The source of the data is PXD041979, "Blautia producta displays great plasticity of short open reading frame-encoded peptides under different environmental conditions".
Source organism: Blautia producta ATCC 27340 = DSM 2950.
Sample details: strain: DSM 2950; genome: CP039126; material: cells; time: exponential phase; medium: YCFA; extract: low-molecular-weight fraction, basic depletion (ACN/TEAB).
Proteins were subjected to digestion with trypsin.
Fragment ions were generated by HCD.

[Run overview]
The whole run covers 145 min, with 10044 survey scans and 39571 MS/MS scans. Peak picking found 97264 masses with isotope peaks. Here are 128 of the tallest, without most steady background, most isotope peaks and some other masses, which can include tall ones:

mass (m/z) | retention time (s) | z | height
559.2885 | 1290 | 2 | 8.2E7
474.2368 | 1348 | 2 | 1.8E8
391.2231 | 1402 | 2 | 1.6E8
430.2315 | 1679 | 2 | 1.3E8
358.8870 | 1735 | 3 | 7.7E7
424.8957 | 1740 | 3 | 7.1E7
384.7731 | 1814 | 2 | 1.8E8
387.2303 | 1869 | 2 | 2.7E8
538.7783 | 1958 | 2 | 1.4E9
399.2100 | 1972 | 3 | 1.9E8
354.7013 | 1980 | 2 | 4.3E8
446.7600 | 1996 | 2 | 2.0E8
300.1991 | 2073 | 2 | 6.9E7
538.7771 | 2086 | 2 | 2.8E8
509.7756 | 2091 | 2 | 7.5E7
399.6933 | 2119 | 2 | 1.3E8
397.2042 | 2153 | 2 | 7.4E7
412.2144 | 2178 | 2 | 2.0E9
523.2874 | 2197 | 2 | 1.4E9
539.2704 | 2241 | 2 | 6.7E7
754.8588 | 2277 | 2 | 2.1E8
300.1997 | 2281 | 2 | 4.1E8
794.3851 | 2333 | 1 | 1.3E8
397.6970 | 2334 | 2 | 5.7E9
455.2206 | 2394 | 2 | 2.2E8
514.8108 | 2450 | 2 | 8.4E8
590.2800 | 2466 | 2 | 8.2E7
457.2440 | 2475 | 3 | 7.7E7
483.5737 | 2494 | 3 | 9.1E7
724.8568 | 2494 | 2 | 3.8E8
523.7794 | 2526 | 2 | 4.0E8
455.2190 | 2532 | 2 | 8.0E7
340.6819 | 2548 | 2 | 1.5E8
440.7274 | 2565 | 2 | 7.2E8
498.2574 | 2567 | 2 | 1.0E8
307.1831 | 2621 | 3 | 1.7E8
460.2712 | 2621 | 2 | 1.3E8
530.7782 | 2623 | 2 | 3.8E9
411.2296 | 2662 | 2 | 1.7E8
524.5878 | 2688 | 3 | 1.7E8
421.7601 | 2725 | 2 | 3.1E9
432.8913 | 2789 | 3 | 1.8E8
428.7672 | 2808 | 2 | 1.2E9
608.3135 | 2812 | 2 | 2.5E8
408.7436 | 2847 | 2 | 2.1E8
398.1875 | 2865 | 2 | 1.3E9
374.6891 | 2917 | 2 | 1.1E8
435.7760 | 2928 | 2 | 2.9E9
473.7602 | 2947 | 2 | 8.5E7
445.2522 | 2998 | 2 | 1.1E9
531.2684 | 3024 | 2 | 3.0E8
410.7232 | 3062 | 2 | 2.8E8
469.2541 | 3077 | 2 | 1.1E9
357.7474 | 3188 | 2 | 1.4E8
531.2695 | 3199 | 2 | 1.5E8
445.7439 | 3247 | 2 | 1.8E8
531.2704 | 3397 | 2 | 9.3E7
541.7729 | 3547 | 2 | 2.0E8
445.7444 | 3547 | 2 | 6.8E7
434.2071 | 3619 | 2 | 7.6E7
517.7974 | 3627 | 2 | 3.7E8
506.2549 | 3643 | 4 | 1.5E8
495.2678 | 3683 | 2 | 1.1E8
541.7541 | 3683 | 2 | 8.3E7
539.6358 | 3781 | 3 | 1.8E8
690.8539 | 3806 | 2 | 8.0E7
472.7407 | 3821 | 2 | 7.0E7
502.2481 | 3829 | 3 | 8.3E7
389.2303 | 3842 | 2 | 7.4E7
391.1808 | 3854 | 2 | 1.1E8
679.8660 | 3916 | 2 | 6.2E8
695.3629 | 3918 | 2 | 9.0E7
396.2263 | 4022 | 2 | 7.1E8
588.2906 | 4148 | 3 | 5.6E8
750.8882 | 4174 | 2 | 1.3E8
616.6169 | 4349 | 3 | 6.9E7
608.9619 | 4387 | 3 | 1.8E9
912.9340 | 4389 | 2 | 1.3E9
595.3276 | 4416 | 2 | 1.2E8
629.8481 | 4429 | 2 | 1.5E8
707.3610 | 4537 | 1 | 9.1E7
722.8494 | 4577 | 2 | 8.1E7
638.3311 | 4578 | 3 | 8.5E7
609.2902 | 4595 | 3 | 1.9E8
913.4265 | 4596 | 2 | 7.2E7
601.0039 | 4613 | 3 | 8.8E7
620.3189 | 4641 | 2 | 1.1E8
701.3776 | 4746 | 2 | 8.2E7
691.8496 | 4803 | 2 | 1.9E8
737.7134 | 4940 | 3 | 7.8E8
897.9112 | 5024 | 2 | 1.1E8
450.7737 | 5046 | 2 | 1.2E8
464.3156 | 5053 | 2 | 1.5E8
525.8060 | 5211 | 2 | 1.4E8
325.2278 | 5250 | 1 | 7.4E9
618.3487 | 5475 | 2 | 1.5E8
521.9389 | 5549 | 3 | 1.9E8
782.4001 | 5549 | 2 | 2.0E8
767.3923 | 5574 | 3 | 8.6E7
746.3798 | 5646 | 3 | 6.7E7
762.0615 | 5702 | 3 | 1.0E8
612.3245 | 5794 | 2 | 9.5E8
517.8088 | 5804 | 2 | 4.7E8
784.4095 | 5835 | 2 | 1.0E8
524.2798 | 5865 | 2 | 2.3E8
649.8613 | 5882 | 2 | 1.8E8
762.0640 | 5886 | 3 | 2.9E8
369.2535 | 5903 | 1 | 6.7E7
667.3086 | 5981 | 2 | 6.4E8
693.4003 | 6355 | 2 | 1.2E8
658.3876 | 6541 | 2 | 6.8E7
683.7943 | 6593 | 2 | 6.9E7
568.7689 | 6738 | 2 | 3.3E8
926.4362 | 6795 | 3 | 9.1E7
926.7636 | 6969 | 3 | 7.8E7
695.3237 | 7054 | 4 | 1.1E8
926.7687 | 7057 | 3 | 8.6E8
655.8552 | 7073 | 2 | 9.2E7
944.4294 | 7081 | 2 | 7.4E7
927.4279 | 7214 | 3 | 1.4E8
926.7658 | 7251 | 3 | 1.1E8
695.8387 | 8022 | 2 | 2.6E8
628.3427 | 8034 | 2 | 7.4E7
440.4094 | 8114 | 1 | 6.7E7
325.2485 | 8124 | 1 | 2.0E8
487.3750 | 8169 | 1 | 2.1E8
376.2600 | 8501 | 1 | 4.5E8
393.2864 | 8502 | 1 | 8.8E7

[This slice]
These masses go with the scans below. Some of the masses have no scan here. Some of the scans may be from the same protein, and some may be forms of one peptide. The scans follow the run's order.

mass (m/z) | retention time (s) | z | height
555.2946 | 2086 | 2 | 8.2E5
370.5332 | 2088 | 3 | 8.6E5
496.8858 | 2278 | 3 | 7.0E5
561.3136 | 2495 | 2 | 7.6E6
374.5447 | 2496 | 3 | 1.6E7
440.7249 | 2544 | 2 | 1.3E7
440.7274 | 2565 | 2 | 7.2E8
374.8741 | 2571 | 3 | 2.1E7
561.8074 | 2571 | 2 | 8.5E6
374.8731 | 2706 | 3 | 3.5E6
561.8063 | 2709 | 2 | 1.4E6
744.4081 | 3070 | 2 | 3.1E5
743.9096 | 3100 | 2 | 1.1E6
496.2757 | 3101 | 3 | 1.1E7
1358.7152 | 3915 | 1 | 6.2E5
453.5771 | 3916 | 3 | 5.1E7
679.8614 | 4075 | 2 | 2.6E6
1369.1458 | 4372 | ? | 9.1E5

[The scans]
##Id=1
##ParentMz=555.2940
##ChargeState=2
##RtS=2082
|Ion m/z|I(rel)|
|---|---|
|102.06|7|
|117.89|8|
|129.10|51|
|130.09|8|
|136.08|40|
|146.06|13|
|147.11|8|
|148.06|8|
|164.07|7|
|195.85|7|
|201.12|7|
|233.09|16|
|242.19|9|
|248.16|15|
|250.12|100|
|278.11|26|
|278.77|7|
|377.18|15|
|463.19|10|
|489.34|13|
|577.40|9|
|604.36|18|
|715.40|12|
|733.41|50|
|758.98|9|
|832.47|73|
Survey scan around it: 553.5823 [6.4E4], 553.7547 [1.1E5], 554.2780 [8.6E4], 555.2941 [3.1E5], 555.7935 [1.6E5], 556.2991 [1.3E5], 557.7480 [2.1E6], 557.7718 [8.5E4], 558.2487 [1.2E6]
Suggested sequence: NYVEDLKTK - confident
Peaks accounted for: 147.11 [y1] | 248.16 [y2] | 489.34 [y4] | 604.36 [y5] | 733.41 [y6] | 832.47 [y7] | 278.11 [b2] | 377.18 [b3] | 129.10 [y1-H2O] | 130.09 [y1-NH3] | 715.40 [y6-H2O] | 250.12 [a2] | 242.19 [int LK] | 102.06 [imm. E] | 136.08 [imm. Y]

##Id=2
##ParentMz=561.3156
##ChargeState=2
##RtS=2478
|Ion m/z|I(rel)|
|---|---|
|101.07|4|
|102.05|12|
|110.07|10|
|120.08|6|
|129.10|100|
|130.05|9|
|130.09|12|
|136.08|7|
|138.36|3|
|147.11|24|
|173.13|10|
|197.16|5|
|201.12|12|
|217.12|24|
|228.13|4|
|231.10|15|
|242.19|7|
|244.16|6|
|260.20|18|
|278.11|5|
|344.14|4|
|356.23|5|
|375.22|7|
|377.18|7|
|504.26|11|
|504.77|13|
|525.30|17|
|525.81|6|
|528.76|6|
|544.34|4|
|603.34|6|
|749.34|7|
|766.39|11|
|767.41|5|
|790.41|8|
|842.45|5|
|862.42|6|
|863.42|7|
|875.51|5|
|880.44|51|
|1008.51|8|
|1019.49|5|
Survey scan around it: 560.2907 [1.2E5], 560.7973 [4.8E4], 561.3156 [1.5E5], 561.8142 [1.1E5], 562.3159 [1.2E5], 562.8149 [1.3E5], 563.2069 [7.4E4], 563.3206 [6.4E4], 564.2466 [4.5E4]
Suggested sequence: IKNYVEDLK - confident
Peaks accounted for: 147.11 [y1] | 260.20 [y2] | 375.22 [y3] | 504.26 [y4] | 603.34 [y5] | 766.39 [y6] | 880.44 [y7] | 504.77 [y8++] | 242.19 [b2] | 356.23 [b3] | 862.42 [b7] | 129.10 [y1-H2O] | 130.09 [y1-NH3] | 344.14 [int VED] | 377.18 [int NYV] | 102.05 [imm. E] | 136.08 [imm. Y]

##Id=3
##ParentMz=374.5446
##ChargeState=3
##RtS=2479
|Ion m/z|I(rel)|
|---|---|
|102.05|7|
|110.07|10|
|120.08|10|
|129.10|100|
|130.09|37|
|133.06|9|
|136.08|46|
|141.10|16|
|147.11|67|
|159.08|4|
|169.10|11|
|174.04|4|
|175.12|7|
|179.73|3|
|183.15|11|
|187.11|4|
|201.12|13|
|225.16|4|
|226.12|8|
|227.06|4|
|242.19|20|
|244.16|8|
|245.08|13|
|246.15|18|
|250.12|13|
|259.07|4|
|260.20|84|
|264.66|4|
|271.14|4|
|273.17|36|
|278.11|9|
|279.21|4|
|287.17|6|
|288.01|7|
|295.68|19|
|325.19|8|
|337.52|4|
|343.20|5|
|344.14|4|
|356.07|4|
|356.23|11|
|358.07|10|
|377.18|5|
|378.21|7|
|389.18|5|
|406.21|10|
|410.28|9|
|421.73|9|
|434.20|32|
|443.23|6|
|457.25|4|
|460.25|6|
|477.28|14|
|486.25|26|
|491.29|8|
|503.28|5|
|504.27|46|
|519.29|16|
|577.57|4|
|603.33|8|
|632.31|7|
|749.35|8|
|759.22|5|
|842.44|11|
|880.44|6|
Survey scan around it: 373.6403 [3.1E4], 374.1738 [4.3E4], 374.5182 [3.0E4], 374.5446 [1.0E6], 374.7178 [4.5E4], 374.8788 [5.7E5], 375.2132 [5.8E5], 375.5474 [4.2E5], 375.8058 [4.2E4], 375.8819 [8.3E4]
Same neutral mass as scan 2, at another charge and at about the same time. The peaks in common include that scan's b2, b3, y1, y2, y4, y5 and y7.
Suggested sequence: IKNYVEDLK - confident
Peaks accounted for: 147.11 [y1] | 260.20 [y2] | 504.27 [y4] | 603.33 [y5] | 880.44 [y7] | 242.19 [b2] | 356.23 [b3] | 519.29 [b4] | 129.10 [y1-H2O] | 130.09 [y1-NH3] | 486.25 [y4-H2O] | 225.16 [b2-NH3] | 227.06 [int ED-H2O] | 245.08 [int ED] | 250.12 [int NY-CO] | 278.11 [int NY] | 344.14 [int VED] | 377.18 [int NYV] | 406.21 [int KNY] | 102.05 [imm. E] | 136.08 [imm. Y]

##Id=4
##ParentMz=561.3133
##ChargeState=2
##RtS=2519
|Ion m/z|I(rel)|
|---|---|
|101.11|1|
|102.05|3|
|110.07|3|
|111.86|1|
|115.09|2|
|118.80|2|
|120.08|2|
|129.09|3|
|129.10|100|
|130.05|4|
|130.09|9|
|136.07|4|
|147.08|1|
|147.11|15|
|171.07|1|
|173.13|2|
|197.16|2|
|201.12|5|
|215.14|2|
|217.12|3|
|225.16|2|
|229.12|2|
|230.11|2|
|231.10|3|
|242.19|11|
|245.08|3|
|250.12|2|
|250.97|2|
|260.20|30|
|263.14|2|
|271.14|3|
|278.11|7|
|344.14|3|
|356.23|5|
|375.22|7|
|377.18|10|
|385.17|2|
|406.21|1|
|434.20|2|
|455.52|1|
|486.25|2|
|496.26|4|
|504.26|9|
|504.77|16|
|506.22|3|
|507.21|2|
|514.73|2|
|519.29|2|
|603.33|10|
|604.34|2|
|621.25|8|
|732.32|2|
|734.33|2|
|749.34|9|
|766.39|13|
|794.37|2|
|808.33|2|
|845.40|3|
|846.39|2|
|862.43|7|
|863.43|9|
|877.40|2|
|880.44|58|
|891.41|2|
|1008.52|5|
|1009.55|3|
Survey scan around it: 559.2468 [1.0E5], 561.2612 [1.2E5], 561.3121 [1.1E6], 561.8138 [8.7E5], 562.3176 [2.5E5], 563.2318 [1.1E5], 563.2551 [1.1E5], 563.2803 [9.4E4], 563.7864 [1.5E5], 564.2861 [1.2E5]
Same neutral mass as scan 3, in a different charge state. Recurring here: that scan's b2, b3, b4, y1, y2, y4, y5 and y7.
Suggested sequence: IKNYVEDLK - confident
Peaks accounted for: 147.11 [y1] | 260.20 [y2] | 375.22 [y3] | 504.26 [y4] | 603.33 [y5] | 766.39 [y6] | 880.44 [y7] | 1008.52 [y8] | 504.77 [y8++] | 242.19 [b2] | 356.23 [b3] | 519.29 [b4] | 862.43 [b7] | 129.10 [y1-H2O] | 130.09 [y1-NH3] | 486.25 [y4-H2O] | 496.26 [y8-NH3++] | 225.16 [b2-NH3] | 845.40 [b7-NH3] | 201.12 [int VE-CO] | 229.12 [int VE] | 245.08 [int ED] | 250.12 [int NY-CO] | 263.14 [int YV] | 278.11 [int NY] | 344.14 [int VED] | 377.18 [int NYV] | 406.21 [int KNY] | 507.21 [int YVED] | 101.11 [imm. K] | 102.05 [imm. E] | 136.07 [imm. Y]

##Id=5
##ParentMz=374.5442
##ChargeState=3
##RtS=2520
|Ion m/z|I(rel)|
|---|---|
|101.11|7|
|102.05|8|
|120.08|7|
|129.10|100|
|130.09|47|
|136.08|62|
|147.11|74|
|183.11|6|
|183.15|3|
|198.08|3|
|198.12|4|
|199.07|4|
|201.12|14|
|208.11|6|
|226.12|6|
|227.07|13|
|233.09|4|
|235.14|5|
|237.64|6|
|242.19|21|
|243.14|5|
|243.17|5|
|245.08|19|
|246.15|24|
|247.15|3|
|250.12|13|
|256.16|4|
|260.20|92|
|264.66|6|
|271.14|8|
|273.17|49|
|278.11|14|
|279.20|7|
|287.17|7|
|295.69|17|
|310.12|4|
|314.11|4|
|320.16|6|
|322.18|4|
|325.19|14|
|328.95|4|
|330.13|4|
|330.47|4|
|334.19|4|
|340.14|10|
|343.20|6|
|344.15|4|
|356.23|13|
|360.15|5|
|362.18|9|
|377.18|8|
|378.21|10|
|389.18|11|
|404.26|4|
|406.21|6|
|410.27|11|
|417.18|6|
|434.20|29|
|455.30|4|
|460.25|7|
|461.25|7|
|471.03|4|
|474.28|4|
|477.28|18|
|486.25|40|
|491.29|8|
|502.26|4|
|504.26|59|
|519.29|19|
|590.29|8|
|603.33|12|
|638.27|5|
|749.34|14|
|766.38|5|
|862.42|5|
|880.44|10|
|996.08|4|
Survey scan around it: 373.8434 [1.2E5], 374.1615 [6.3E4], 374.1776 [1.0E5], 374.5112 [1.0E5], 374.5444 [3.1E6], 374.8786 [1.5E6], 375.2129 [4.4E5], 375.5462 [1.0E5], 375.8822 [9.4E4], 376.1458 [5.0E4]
The same precursor as scan 3. Shared peaks include scan 3's b2, b3, b4, y1, y2, y4, y5 and y7.
Suggested sequence: IKNYVEDLK - confident
Peaks accounted for: 147.11 [y1] | 260.20 [y2] | 504.26 [y4] | 603.33 [y5] | 880.44 [y7] | 242.19 [b2] | 356.23 [b3] | 519.29 [b4] | 862.42 [b7] | 129.10 [y1-H2O] | 130.09 [y1-NH3] | 243.17 [y2-NH3] | 486.25 [y4-H2O] | 502.26 [b4-NH3] | 491.29 [a4] | 227.07 [int ED-H2O] | 243.14 [int KN] | 245.08 [int ED] | 250.12 [int NY-CO] | 278.11 [int NY] | 344.15 [int VED] | 377.18 [int NYV] | 101.11 [imm. K] | 102.05 [imm. E] | 136.08 [imm. Y]

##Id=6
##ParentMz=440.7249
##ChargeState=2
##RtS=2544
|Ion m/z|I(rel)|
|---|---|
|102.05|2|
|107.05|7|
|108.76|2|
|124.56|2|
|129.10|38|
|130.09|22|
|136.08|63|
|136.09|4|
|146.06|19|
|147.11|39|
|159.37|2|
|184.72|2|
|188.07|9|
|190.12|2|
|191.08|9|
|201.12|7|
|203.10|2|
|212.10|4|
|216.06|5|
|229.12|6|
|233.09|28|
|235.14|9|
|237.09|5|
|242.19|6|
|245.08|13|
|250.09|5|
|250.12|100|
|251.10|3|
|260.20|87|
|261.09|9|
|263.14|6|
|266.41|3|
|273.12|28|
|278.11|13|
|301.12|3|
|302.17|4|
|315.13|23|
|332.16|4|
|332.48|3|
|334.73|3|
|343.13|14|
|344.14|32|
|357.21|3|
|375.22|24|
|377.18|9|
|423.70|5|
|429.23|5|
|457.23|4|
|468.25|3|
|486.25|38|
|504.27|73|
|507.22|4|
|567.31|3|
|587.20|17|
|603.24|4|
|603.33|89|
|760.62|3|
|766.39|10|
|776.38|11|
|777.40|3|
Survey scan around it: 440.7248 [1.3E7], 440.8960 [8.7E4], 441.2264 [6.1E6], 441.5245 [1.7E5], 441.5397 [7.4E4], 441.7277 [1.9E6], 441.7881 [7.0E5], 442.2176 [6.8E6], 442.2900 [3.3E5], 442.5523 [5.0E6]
Compared with scan 1, the neutral mass is about 229.14 Da lighter. Recurring here: scan 1's b2, b3 and y1. Moved by the same mass: scan 1's y4 to 260.20 (y2 here), y5 to 375.22 (y3 here), y6 to 504.27 (y4 here), y7 to 603.33 (y5 here).
Suggested sequence: NYVEDLK - confident
Peaks accounted for: 147.11 [y1] | 260.20 [y2] | 375.22 [y3] | 504.27 [y4] | 603.33 [y5] | 302.17 [y5++] | 766.39 [y6] | 278.11 [b2] | 377.18 [b3] | 129.10 [y1-H2O] | 130.09 [y1-NH3] | 242.19 [y2-H2O] | 357.21 [y3-H2O] | 486.25 [y4-H2O] | 261.09 [b2-NH3] | 603.24 [b5-H2O] | 250.12 [a2] | 201.12 [int VE-CO] | 229.12 [int VE] | 235.14 [int YV-CO] | 245.08 [int ED] | 263.14 [int YV] | 344.14 [int VED] | 457.23 [int VEDL] | 102.05 [imm. E] | 136.08 [imm. Y]

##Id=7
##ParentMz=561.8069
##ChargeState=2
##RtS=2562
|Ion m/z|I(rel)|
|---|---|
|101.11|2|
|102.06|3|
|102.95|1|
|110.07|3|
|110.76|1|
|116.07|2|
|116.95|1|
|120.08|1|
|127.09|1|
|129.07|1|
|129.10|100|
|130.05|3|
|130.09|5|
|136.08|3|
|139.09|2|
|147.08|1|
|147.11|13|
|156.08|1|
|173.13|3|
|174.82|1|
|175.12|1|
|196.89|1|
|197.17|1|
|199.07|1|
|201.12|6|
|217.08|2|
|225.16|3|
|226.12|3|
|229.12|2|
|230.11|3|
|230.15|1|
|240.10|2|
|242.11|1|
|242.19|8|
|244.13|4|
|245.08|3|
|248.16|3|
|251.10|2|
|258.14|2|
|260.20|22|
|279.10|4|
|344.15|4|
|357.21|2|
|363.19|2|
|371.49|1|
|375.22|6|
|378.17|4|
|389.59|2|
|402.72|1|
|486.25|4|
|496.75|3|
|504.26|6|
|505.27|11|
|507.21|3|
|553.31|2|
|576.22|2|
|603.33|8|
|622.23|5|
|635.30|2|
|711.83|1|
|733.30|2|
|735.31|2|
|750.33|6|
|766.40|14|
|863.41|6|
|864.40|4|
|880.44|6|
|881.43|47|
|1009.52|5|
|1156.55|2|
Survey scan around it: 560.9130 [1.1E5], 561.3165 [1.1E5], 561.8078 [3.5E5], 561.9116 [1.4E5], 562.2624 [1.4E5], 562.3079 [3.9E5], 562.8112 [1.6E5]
Against scan 2, the neutral mass is about 0.98 Da heavier. The peaks in common include scan 2's b2, y1, y2, y3, y4, y5 and y6. Moved by the same mass, divided by the ion's charge: scan 2's b3 to 357.21, b7 to 863.41, y7 to 881.43, y8++ to 505.27.
Suggested sequence: IKN(deam)YVEDLK - confident
Peaks accounted for: 147.11 [y1] | 260.20 [y2] | 375.22 [y3] | 504.26 [y4] | 603.33 [y5] | 766.40 [y6] | 881.43 [y7] | 1009.52 [y8] | 505.27 [y8++] | 242.19 [b2] | 357.21 [b3] | 863.41 [b7] | 129.10 [y1-H2O] | 130.09 [y1-NH3] | 486.25 [y4-H2O] | 864.40 [y7-NH3] | 496.75 [y8-NH3++] | 225.16 [b2-NH3] | 201.12 [int VE-CO] | 217.08 [int ED-CO] | 229.12 [int VE] | 244.13 [int KN(deam)] | 245.08 [int ED] | 251.10 [int N(deam)Y-CO] | 279.10 [int N(deam)Y] | 344.15 [int VED] | 378.17 [int N(deam)YV] | 507.21 [int N(deam)YVE] | 101.11 [imm. K] | 102.06 [imm. E] | 136.08 [imm. Y]

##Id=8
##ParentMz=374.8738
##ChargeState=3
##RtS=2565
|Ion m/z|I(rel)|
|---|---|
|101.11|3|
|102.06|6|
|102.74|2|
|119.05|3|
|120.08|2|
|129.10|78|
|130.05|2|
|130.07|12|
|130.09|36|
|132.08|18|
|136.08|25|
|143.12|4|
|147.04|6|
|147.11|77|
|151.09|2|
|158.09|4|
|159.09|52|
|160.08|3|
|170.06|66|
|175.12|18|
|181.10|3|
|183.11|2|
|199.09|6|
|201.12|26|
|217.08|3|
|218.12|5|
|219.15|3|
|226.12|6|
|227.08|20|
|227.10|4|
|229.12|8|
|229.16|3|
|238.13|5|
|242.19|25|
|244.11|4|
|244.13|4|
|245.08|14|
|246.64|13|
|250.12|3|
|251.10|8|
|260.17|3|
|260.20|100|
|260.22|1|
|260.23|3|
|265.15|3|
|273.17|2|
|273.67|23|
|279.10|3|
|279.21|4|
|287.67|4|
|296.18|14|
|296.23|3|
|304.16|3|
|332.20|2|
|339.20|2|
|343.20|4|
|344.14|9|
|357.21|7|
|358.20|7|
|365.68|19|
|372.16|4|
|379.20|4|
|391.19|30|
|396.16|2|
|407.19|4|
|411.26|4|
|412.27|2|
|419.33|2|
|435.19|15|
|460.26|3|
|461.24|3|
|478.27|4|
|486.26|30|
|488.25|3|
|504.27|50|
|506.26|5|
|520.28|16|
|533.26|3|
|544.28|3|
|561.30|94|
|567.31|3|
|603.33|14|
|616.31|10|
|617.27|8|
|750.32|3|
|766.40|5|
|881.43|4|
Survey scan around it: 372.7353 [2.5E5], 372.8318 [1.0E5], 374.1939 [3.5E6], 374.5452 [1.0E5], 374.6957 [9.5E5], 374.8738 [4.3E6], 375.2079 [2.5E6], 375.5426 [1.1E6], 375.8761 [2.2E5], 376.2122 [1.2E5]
Same neutral mass as scan 7, at another charge and at about the same time. Shared peaks include that scan's b2, b3, y1, y2, y4, y5, y6 and y7.
Suggested sequence: IKN(deam)YVEDLK - confident
Peaks accounted for: 147.11 [y1] | 260.20 [y2] | 504.27 [y4] | 603.33 [y5] | 766.40 [y6] | 881.43 [y7] | 242.19 [b2] | 357.21 [b3] | 520.28 [b4] | 129.10 [y1-H2O] | 130.09 [y1-NH3] | 358.20 [y3-NH3] | 486.26 [y4-H2O] | 339.20 [b3-H2O] | 344.14 [int VED] | 407.19 [int KN(deam)Y] | 506.26 [int KN(deam)YV] | 101.11 [imm. K] | 102.06 [imm. E] | 136.08 [imm. Y]

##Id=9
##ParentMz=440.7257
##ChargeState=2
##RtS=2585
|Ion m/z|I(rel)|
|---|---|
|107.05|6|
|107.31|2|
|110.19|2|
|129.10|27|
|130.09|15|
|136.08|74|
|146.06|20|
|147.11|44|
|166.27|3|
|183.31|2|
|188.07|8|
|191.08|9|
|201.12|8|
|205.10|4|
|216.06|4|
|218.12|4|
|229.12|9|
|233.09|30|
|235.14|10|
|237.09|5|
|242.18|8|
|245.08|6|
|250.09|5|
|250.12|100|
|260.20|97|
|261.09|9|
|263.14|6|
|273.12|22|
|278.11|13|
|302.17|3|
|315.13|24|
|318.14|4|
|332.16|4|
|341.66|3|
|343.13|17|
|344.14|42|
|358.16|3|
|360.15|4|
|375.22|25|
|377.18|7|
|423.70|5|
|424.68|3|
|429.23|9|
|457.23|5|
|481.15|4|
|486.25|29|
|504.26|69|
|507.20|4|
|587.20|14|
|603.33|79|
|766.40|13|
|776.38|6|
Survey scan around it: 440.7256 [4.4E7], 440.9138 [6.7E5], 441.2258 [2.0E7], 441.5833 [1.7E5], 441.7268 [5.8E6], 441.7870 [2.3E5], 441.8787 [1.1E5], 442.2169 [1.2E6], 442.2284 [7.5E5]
Same precursor as scan 6. Recurring here: scan 6's b3, y1, y2, y3, y4, y5, y5++ and y6.
Suggested sequence: NYVEDLK - confident
Peaks accounted for: 147.11 [y1] | 260.20 [y2] | 375.22 [y3] | 504.26 [y4] | 603.33 [y5] | 302.17 [y5++] | 766.40 [y6] | 278.11 [b2] | 377.18 [b3] | 129.10 [y1-H2O] | 130.09 [y1-NH3] | 242.18 [y2-H2O] | 486.25 [y4-H2O] | 261.09 [b2-NH3] | 360.15 [b3-NH3] | 250.12 [a2] | 201.12 [int VE-CO] | 229.12 [int VE] | 235.14 [int YV-CO] | 245.08 [int ED] | 263.14 [int YV] | 344.14 [int VED] | 358.16 [int EDL] | 457.23 [int VEDL] | 507.20 [int YVED] | 136.08 [imm. Y]

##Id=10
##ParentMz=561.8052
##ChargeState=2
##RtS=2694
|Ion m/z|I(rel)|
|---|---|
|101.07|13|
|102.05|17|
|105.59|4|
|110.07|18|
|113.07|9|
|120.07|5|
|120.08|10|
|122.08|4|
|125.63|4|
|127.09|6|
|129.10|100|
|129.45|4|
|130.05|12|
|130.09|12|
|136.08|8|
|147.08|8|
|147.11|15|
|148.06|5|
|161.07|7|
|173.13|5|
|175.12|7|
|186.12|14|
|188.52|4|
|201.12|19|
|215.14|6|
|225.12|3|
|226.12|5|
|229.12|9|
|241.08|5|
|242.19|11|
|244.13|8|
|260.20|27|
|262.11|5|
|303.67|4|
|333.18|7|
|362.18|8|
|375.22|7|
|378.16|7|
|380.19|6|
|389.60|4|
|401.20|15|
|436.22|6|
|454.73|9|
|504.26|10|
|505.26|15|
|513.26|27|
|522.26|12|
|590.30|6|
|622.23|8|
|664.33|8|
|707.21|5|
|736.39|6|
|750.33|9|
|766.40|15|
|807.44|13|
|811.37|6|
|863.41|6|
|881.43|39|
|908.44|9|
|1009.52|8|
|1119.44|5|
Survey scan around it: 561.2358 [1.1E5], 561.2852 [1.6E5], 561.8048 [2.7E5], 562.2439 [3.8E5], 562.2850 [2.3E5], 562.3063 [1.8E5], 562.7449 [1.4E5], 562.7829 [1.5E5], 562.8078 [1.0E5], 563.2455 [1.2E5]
The same precursor as scan 7, but 2 min later. Shared peaks include scan 7's y1, y2, y3, y4, y6, y7, y8 and y8++.
Suggested sequence: IKN(deam)YVEDLK - confident
Peaks accounted for: 147.11 [y1] | 260.20 [y2] | 375.22 [y3] | 504.26 [y4] | 766.40 [y6] | 881.43 [y7] | 1009.52 [y8] | 505.26 [y8++] | 242.19 [b2] | 863.41 [b7] | 129.10 [y1-H2O] | 130.09 [y1-NH3] | 378.16 [int N(deam)YV] | 102.05 [imm. E] | 136.08 [imm. Y]

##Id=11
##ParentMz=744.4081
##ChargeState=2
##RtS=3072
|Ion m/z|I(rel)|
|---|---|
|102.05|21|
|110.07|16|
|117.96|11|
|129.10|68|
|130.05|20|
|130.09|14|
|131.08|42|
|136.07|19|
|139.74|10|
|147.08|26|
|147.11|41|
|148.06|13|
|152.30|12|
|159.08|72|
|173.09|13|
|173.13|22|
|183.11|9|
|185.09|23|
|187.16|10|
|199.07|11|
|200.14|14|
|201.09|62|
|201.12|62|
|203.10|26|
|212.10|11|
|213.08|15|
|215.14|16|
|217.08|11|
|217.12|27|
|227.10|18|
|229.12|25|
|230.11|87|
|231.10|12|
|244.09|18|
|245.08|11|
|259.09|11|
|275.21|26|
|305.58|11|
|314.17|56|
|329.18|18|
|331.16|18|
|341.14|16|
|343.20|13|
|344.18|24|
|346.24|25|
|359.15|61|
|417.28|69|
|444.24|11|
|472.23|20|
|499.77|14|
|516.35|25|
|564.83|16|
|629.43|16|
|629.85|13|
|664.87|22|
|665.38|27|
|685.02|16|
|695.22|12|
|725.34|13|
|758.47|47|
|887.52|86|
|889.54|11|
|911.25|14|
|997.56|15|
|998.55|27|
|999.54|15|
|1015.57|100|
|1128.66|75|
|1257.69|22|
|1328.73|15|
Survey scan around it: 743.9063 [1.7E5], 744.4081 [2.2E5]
Suggested sequence: SAAELQEELVAAKK isolated at M+1 - confident
Peaks accounted for: 147.11 [y1] | 275.21 [y2] | 346.24 [y3] | 417.28 [y4] | 516.35 [y5] | 629.43 [y6] | 758.47 [y7] | 887.52 [y8] | 1015.57 [y9] | 1128.66 [y10] | 564.83 [y10++] | 1257.69 [y11] | 1328.73 [y12] | 664.87 [y12++] | 159.08 [b2] | 230.11 [b3] | 359.15 [b4] | 472.23 [b5] | 129.10 [y1-H2O] | 130.09 [y1-NH3] | 997.56 [y9-H2O] | 998.55 [y9-NH3] | 499.77 [y9-NH3++] | 212.10 [b3-H2O] | 341.14 [b4-H2O] | 131.08 [a2] | 331.16 [a4] | 444.24 [a5] | 173.09 [int AE-CO] | 200.14 [int AK] | 201.09 [int AE] | 231.10 [int EE-CO] | 259.09 [int EE] | 314.17 [int AEL] | 102.05 [imm. E]

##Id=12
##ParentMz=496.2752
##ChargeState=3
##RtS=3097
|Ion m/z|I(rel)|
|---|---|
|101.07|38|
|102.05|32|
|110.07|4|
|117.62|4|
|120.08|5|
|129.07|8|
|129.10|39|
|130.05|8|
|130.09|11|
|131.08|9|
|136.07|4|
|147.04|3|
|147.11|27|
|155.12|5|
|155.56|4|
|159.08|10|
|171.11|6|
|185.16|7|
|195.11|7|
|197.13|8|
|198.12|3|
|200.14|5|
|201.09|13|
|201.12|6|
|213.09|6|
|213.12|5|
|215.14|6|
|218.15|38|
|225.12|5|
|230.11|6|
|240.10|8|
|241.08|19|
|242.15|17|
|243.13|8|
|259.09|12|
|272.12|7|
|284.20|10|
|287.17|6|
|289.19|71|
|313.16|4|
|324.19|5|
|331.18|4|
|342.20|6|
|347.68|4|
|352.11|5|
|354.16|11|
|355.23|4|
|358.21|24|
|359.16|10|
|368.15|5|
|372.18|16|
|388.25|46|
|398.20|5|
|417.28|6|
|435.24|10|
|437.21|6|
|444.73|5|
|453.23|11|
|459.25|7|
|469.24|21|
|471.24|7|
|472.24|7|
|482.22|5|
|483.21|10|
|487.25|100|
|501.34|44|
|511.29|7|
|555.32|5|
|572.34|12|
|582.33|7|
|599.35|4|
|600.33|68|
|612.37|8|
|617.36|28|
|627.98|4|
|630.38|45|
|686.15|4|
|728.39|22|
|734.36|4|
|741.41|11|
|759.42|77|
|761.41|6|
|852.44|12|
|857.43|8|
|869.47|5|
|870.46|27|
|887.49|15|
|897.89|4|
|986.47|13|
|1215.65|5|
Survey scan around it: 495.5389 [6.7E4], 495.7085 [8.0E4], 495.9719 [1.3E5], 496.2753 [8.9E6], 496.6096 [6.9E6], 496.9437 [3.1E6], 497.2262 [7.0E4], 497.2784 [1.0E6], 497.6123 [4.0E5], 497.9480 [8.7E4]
Suggested sequence: KSAAELQEELVAAK - confident
Peaks accounted for: 147.11 [y1] | 218.15 [y2] | 289.19 [y3] | 388.25 [y4] | 501.34 [y5] | 630.38 [y6] | 759.42 [y7] | 287.17 [b3] | 358.21 [b4] | 487.25 [b5] | 600.33 [b6] | 728.39 [b7] | 857.43 [b8] | 986.47 [b9] | 129.10 [y1-H2O] | 130.09 [y1-NH3] | 200.14 [y2-H2O] | 201.12 [y2-NH3] | 612.37 [y6-H2O] | 741.41 [y7-H2O] | 869.47 [y8-H2O] | 870.46 [y8-NH3] | 435.24 [y8-H2O++] | 198.12 [b2-H2O] | 469.24 [b5-H2O] | 582.33 [b6-H2O] | 459.25 [a5] | 572.34 [a6] | 131.08 [int SA-CO] | 159.08 [int SA] | 171.11 [int VA] | 201.09 [int AE] | 215.14 [int EL-CO] | 225.12 [int EL-H2O] | 230.11 [int SAA] | 241.08 [int EE-H2O] | 242.15 [int LQ] | 243.13 [int EL] | 259.09 [int EE] | 272.12 [int AAE] | 284.20 [int LVA] | 324.19 [int ELV-H2O] | 342.20 [int ELV] | 354.16 [int EEL-H2O] | 355.23 [int LVAA] | 359.16 [int SAAE] | 372.18 [int EEL] | 471.24 [int EELV] | 101.07 [imm. Q] | 102.05 [imm. E]

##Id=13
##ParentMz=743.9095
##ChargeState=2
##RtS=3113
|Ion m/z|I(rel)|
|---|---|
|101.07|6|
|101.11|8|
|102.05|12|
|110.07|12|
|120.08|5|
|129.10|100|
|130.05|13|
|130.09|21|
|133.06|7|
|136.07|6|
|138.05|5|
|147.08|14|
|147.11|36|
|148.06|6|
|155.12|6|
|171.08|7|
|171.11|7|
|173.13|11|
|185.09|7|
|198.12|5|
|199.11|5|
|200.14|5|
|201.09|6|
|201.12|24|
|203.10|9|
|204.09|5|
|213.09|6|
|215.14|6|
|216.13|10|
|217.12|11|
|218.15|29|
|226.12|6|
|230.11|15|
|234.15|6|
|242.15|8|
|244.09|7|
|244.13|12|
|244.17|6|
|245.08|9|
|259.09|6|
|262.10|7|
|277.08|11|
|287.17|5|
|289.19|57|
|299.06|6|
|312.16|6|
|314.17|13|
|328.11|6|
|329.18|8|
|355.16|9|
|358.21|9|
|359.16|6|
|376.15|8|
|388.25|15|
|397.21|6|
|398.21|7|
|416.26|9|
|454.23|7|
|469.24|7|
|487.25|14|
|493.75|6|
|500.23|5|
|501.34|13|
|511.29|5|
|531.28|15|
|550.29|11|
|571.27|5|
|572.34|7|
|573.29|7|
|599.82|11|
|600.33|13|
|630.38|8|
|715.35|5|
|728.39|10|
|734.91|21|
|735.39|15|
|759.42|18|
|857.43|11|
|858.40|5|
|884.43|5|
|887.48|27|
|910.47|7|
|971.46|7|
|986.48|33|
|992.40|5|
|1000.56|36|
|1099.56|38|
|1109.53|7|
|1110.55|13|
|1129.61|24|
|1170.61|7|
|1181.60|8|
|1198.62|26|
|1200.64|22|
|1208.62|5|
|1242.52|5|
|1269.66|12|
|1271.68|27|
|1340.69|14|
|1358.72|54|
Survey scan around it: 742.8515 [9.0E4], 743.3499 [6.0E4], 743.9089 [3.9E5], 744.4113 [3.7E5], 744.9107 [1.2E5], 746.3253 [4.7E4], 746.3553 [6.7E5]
Same neutral mass as scan 12, in a different charge state and at about the same time. Recurring here: scan 12's b9, y1, y2, y3, y4, y5, y6 and y7.
Suggested sequence: KSAAELQEELVAAK - confident
Peaks accounted for: 147.11 [y1] | 218.15 [y2] | 289.19 [y3] | 388.25 [y4] | 501.34 [y5] | 630.38 [y6] | 759.42 [y7] | 887.48 [y8] | 1000.56 [y9] | 1129.61 [y10] | 1200.64 [y11] | 1271.68 [y12] | 1358.72 [y13] | 216.13 [b2] | 287.17 [b3] | 358.21 [b4] | 487.25 [b5] | 600.33 [b6] | 728.39 [b7] | 857.43 [b8] | 986.48 [b9] | 493.75 [b9++] | 1099.56 [b10] | 550.29 [b10++] | 1198.62 [b11] | 599.82 [b11++] | 1269.66 [b12] | 1340.69 [b13] | 129.10 [y1-H2O] | 130.09 [y1-NH3] | 200.14 [y2-H2O] | 201.12 [y2-NH3] | 198.12 [b2-H2O] | 199.11 [b2-NH3] | 469.24 [b5-H2O] | 1181.60 [b11-NH3] | 101.11 [a1] | 572.34 [a6] | 734.91 [parent-H2O++] | 735.39 [parent-NH3++] | 171.11 [int VA] | 201.09 [int AE] | 230.11 [int SAA] | 242.15 [int LQ] | 259.09 [int EE] | 314.17 [int AEL] | 359.16 [int SAAE] | 500.23 [int ELQE] | 101.07 [imm. Q] | 102.05 [imm. E]

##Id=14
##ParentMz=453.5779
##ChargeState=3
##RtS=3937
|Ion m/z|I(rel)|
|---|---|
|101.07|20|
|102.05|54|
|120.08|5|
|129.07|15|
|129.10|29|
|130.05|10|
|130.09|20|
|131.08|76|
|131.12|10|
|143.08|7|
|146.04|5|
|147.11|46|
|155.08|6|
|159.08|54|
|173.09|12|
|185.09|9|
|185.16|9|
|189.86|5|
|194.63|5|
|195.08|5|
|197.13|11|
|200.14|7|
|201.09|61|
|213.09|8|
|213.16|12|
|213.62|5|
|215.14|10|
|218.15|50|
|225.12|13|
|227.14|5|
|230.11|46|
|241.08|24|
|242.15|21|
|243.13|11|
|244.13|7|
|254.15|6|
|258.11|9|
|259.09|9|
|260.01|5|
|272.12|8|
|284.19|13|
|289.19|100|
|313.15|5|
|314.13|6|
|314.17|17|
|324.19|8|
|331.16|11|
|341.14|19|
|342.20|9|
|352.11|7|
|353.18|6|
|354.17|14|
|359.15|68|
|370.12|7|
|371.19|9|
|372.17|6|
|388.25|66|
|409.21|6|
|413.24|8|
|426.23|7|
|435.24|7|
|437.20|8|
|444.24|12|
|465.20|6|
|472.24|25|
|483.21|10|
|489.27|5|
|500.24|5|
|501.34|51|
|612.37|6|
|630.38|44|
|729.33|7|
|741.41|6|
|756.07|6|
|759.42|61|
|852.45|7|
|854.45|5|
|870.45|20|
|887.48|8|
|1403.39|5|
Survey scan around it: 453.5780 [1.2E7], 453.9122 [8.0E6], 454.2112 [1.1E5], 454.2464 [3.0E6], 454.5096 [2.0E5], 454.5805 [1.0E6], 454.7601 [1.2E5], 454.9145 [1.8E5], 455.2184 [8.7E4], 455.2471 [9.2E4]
Compared with scan 12, this peptide measures about 128.09 Da lighter. Recurring here: that scan's y1, y2, y3, y4, y5, y6 and y7. Shifted by that mass: scan 12's b3 to 159.08 (b2 here), b4 to 230.11 (b3 here), b5 to 359.15 (b4 here), b6 to 472.24 (b5 here), b8 to 729.33 (b7 here).
Suggested sequence: SAAELQEELVAAK - confident
Peaks accounted for: 147.11 [y1] | 218.15 [y2] | 289.19 [y3] | 388.25 [y4] | 194.63 [y4++] | 501.34 [y5] | 630.38 [y6] | 759.42 [y7] | 887.48 [y8] | 444.24 [y8++] | 159.08 [b2] | 230.11 [b3] | 359.15 [b4] | 472.24 [b5] | 729.33 [b7] | 129.10 [y1-H2O] | 130.09 [y1-NH3] | 200.14 [y2-H2O] | 612.37 [y6-H2O] | 741.41 [y7-H2O] | 870.45 [y8-NH3] | 435.24 [y8-H2O++] | 341.14 [b4-H2O] | 131.08 [a2] | 331.16 [a4] | 143.08 [int AA] | 173.09 [int AE-CO] | 185.16 [int LV-CO] | 201.09 [int AE] | 213.16 [int LV] | 215.14 [int EL-CO] | 225.12 [int EL-H2O] | 241.08 [int EE-H2O] | 242.15 [int LQ] | 243.13 [int EL] | 258.11 [int QE] | 259.09 [int EE] | 272.12 [int AAE] | 284.19 [int LVA] | 314.17 [int AEL] | 324.19 [int ELV-H2O] | 342.20 [int ELV] | 353.18 [int ELQ-H2O] | 354.17 [int EEL-H2O] | 371.19 [int ELQ] | 372.17 [int EEL] | 413.24 [int ELVA] | 101.07 [imm. Q] | 102.05 [imm. E]

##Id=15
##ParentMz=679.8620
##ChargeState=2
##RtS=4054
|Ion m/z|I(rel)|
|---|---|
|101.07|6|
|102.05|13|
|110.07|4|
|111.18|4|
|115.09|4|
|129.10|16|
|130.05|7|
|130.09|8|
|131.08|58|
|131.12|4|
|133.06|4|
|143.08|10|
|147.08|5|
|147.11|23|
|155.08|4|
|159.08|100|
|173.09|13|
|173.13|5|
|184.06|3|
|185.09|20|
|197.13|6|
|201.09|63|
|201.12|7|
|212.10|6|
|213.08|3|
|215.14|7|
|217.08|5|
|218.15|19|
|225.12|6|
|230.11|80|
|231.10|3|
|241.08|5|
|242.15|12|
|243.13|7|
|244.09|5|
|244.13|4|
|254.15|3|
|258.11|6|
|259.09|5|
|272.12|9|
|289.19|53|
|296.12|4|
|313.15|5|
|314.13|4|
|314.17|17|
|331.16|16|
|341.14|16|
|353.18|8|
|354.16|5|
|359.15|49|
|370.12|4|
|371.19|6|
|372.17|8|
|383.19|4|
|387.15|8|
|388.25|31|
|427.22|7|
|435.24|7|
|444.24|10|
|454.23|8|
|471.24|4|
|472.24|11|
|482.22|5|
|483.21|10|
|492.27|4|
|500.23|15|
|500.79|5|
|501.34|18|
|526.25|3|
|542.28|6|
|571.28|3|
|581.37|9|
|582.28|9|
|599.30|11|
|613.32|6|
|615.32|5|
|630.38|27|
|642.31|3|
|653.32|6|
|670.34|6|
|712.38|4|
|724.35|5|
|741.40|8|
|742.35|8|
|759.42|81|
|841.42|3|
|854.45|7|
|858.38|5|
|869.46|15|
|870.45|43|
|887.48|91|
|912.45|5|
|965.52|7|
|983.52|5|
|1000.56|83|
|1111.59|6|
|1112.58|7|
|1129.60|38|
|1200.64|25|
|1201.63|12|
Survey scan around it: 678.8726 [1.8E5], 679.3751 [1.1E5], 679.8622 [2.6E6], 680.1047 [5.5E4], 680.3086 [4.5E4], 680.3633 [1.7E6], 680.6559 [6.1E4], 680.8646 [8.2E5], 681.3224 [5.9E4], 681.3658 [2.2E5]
Same neutral mass as scan 14, in a different charge state, but 2 min later. The peaks in common include scan 14's y2, y3, y4, y5, y6, y7, y8 and y8++.
Suggested sequence: SAAELQEELVAAK - confident
Peaks accounted for: 147.11 [y1] | 218.15 [y2] | 289.19 [y3] | 388.25 [y4] | 501.34 [y5] | 630.38 [y6] | 759.42 [y7] | 887.48 [y8] | 444.24 [y8++] | 1000.56 [y9] | 500.79 [y9++] | 1129.60 [y10] | 1200.64 [y11] | 159.08 [b2] | 230.11 [b3] | 359.15 [b4] | 472.24 [b5] | 858.38 [b8] | 129.10 [y1-H2O] | 130.09 [y1-NH3] | 201.12 [y2-NH3] | 869.46 [y8-H2O] | 870.45 [y8-NH3] | 435.24 [y8-H2O++] | 492.27 [y9-NH3++] | 1111.59 [y10-H2O] | 1112.58 [y10-NH3] | 212.10 [b3-H2O] | 341.14 [b4-H2O] | 454.23 [b5-H2O] | 131.08 [a2] | 331.16 [a4] | 115.09 [int AA-CO] | 143.08 [int AA] | 173.09 [int AE-CO] | 201.09 [int AE] | 215.14 [int EL-CO] | 225.12 [int EL-H2O] | 231.10 [int EE-CO] | 241.08 [int EE-H2O] | 242.15 [int LQ] | 243.13 [int EL] | 258.11 [int QE] | 259.09 [int EE] | 272.12 [int AAE] | 314.17 [int AEL] | 353.18 [int ELQ-H2O] | 354.16 [int EEL-H2O] | 371.19 [int ELQ] | 372.17 [int EEL] | 387.15 [int QEE] | 471.24 [int EELV] | 500.23 [int ELQE] | 101.07 [imm. Q] | 102.05 [imm. E]

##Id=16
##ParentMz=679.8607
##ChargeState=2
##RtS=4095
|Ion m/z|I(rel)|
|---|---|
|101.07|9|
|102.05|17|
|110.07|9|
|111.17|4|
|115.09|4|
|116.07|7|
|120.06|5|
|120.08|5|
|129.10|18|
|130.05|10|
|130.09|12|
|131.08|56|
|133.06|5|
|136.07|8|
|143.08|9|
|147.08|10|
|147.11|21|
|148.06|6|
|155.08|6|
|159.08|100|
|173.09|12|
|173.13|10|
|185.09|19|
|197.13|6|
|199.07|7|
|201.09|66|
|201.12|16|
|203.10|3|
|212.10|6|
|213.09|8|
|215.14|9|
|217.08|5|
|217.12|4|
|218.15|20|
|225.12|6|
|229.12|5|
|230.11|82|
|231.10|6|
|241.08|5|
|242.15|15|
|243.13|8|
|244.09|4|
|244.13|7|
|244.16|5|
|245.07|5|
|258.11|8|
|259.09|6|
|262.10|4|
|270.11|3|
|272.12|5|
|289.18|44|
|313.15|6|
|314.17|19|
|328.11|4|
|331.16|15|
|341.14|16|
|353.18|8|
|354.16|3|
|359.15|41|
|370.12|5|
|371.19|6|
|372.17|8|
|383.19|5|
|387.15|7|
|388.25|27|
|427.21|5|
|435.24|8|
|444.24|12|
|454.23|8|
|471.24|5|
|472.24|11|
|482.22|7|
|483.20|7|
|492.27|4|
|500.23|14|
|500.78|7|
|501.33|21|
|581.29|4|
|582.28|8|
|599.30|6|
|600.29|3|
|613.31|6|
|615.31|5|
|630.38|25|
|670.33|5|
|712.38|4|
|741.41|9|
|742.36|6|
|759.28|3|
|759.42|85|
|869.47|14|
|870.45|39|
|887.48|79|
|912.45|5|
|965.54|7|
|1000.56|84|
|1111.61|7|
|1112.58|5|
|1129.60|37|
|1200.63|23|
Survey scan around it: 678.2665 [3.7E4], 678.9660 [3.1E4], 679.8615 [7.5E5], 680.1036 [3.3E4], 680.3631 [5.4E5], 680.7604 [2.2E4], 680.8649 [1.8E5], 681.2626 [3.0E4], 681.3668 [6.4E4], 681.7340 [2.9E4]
Same precursor as scan 15. The peaks in common include that scan's y6, y7, y8, y8++, y9, y9++, y10 and y11.
Suggested sequence: SAAELQEELVAAK - confident
Peaks accounted for: 147.11 [y1] | 218.15 [y2] | 289.18 [y3] | 388.25 [y4] | 501.33 [y5] | 630.38 [y6] | 759.42 [y7] | 887.48 [y8] | 444.24 [y8++] | 1000.56 [y9] | 500.78 [y9++] | 1129.60 [y10] | 1200.63 [y11] | 159.08 [b2] | 230.11 [b3] | 359.15 [b4] | 472.24 [b5] | 600.29 [b6] | 129.10 [y1-H2O] | 130.09 [y1-NH3] | 201.12 [y2-NH3] | 741.41 [y7-H2O] | 869.47 [y8-H2O] | 870.45 [y8-NH3] | 435.24 [y8-H2O++] | 492.27 [y9-NH3++] | 1112.58 [y10-NH3] | 212.10 [b3-H2O] | 341.14 [b4-H2O] | 454.23 [b5-H2O] | 131.08 [a2] | 331.16 [a4] | 115.09 [int AA-CO] | 143.08 [int AA] | 173.09 [int AE-CO] | 201.09 [int AE] | 215.14 [int EL-CO] | 225.12 [int EL-H2O] | 231.10 [int EE-CO] | 241.08 [int EE-H2O] | 242.15 [int LQ] | 243.13 [int EL] | 258.11 [int QE] | 259.09 [int EE] | 272.12 [int AAE] | 314.17 [int AEL] | 353.18 [int ELQ-H2O] | 354.16 [int EEL-H2O] | 371.19 [int ELQ] | 372.17 [int EEL] | 387.15 [int QEE] | 471.24 [int EELV] | 500.23 [int ELQE] | 101.07 [imm. Q] | 102.05 [imm. E]

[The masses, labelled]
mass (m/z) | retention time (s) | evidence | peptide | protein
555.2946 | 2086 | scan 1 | NYVEDLKTK | rpmC
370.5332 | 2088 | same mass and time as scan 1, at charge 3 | NYVEDLKTK | rpmC
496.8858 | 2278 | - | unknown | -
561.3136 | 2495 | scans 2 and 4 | IKNYVEDLK | rpmC
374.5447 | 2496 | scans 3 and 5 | IKNYVEDLK | rpmC
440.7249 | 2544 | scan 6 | NYVEDLK | rpmC
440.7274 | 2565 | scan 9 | NYVEDLK | rpmC
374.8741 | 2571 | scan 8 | IKN(deam)YVEDLK | rpmC
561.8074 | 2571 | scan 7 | IKN(deam)YVEDLK | rpmC
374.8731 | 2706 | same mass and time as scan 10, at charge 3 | IKN(deam)YVEDLK | rpmC
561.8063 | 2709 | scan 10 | IKN(deam)YVEDLK | rpmC
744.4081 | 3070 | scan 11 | SAAELQEELVAAKK isolated at M+1 | rpmC
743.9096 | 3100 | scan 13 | KSAAELQEELVAAK | rpmC
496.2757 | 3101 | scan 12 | KSAAELQEELVAAK | rpmC
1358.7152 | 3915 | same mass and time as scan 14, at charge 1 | SAAELQEELVAAK | rpmC
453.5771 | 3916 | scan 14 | SAAELQEELVAAK | rpmC
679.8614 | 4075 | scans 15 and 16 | SAAELQEELVAAK | rpmC
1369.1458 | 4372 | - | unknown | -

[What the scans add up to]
- Scans 1, 2, 3, 4, 5, 6, 7, 8, 9, 10, 11, 12, 13, 14, 15 and 16: 6 peptides of Large ribosomal subunit protein uL29 (rpmC, A0ABX6JFJ2). These scans cover residues 3-27 of its 70 residues.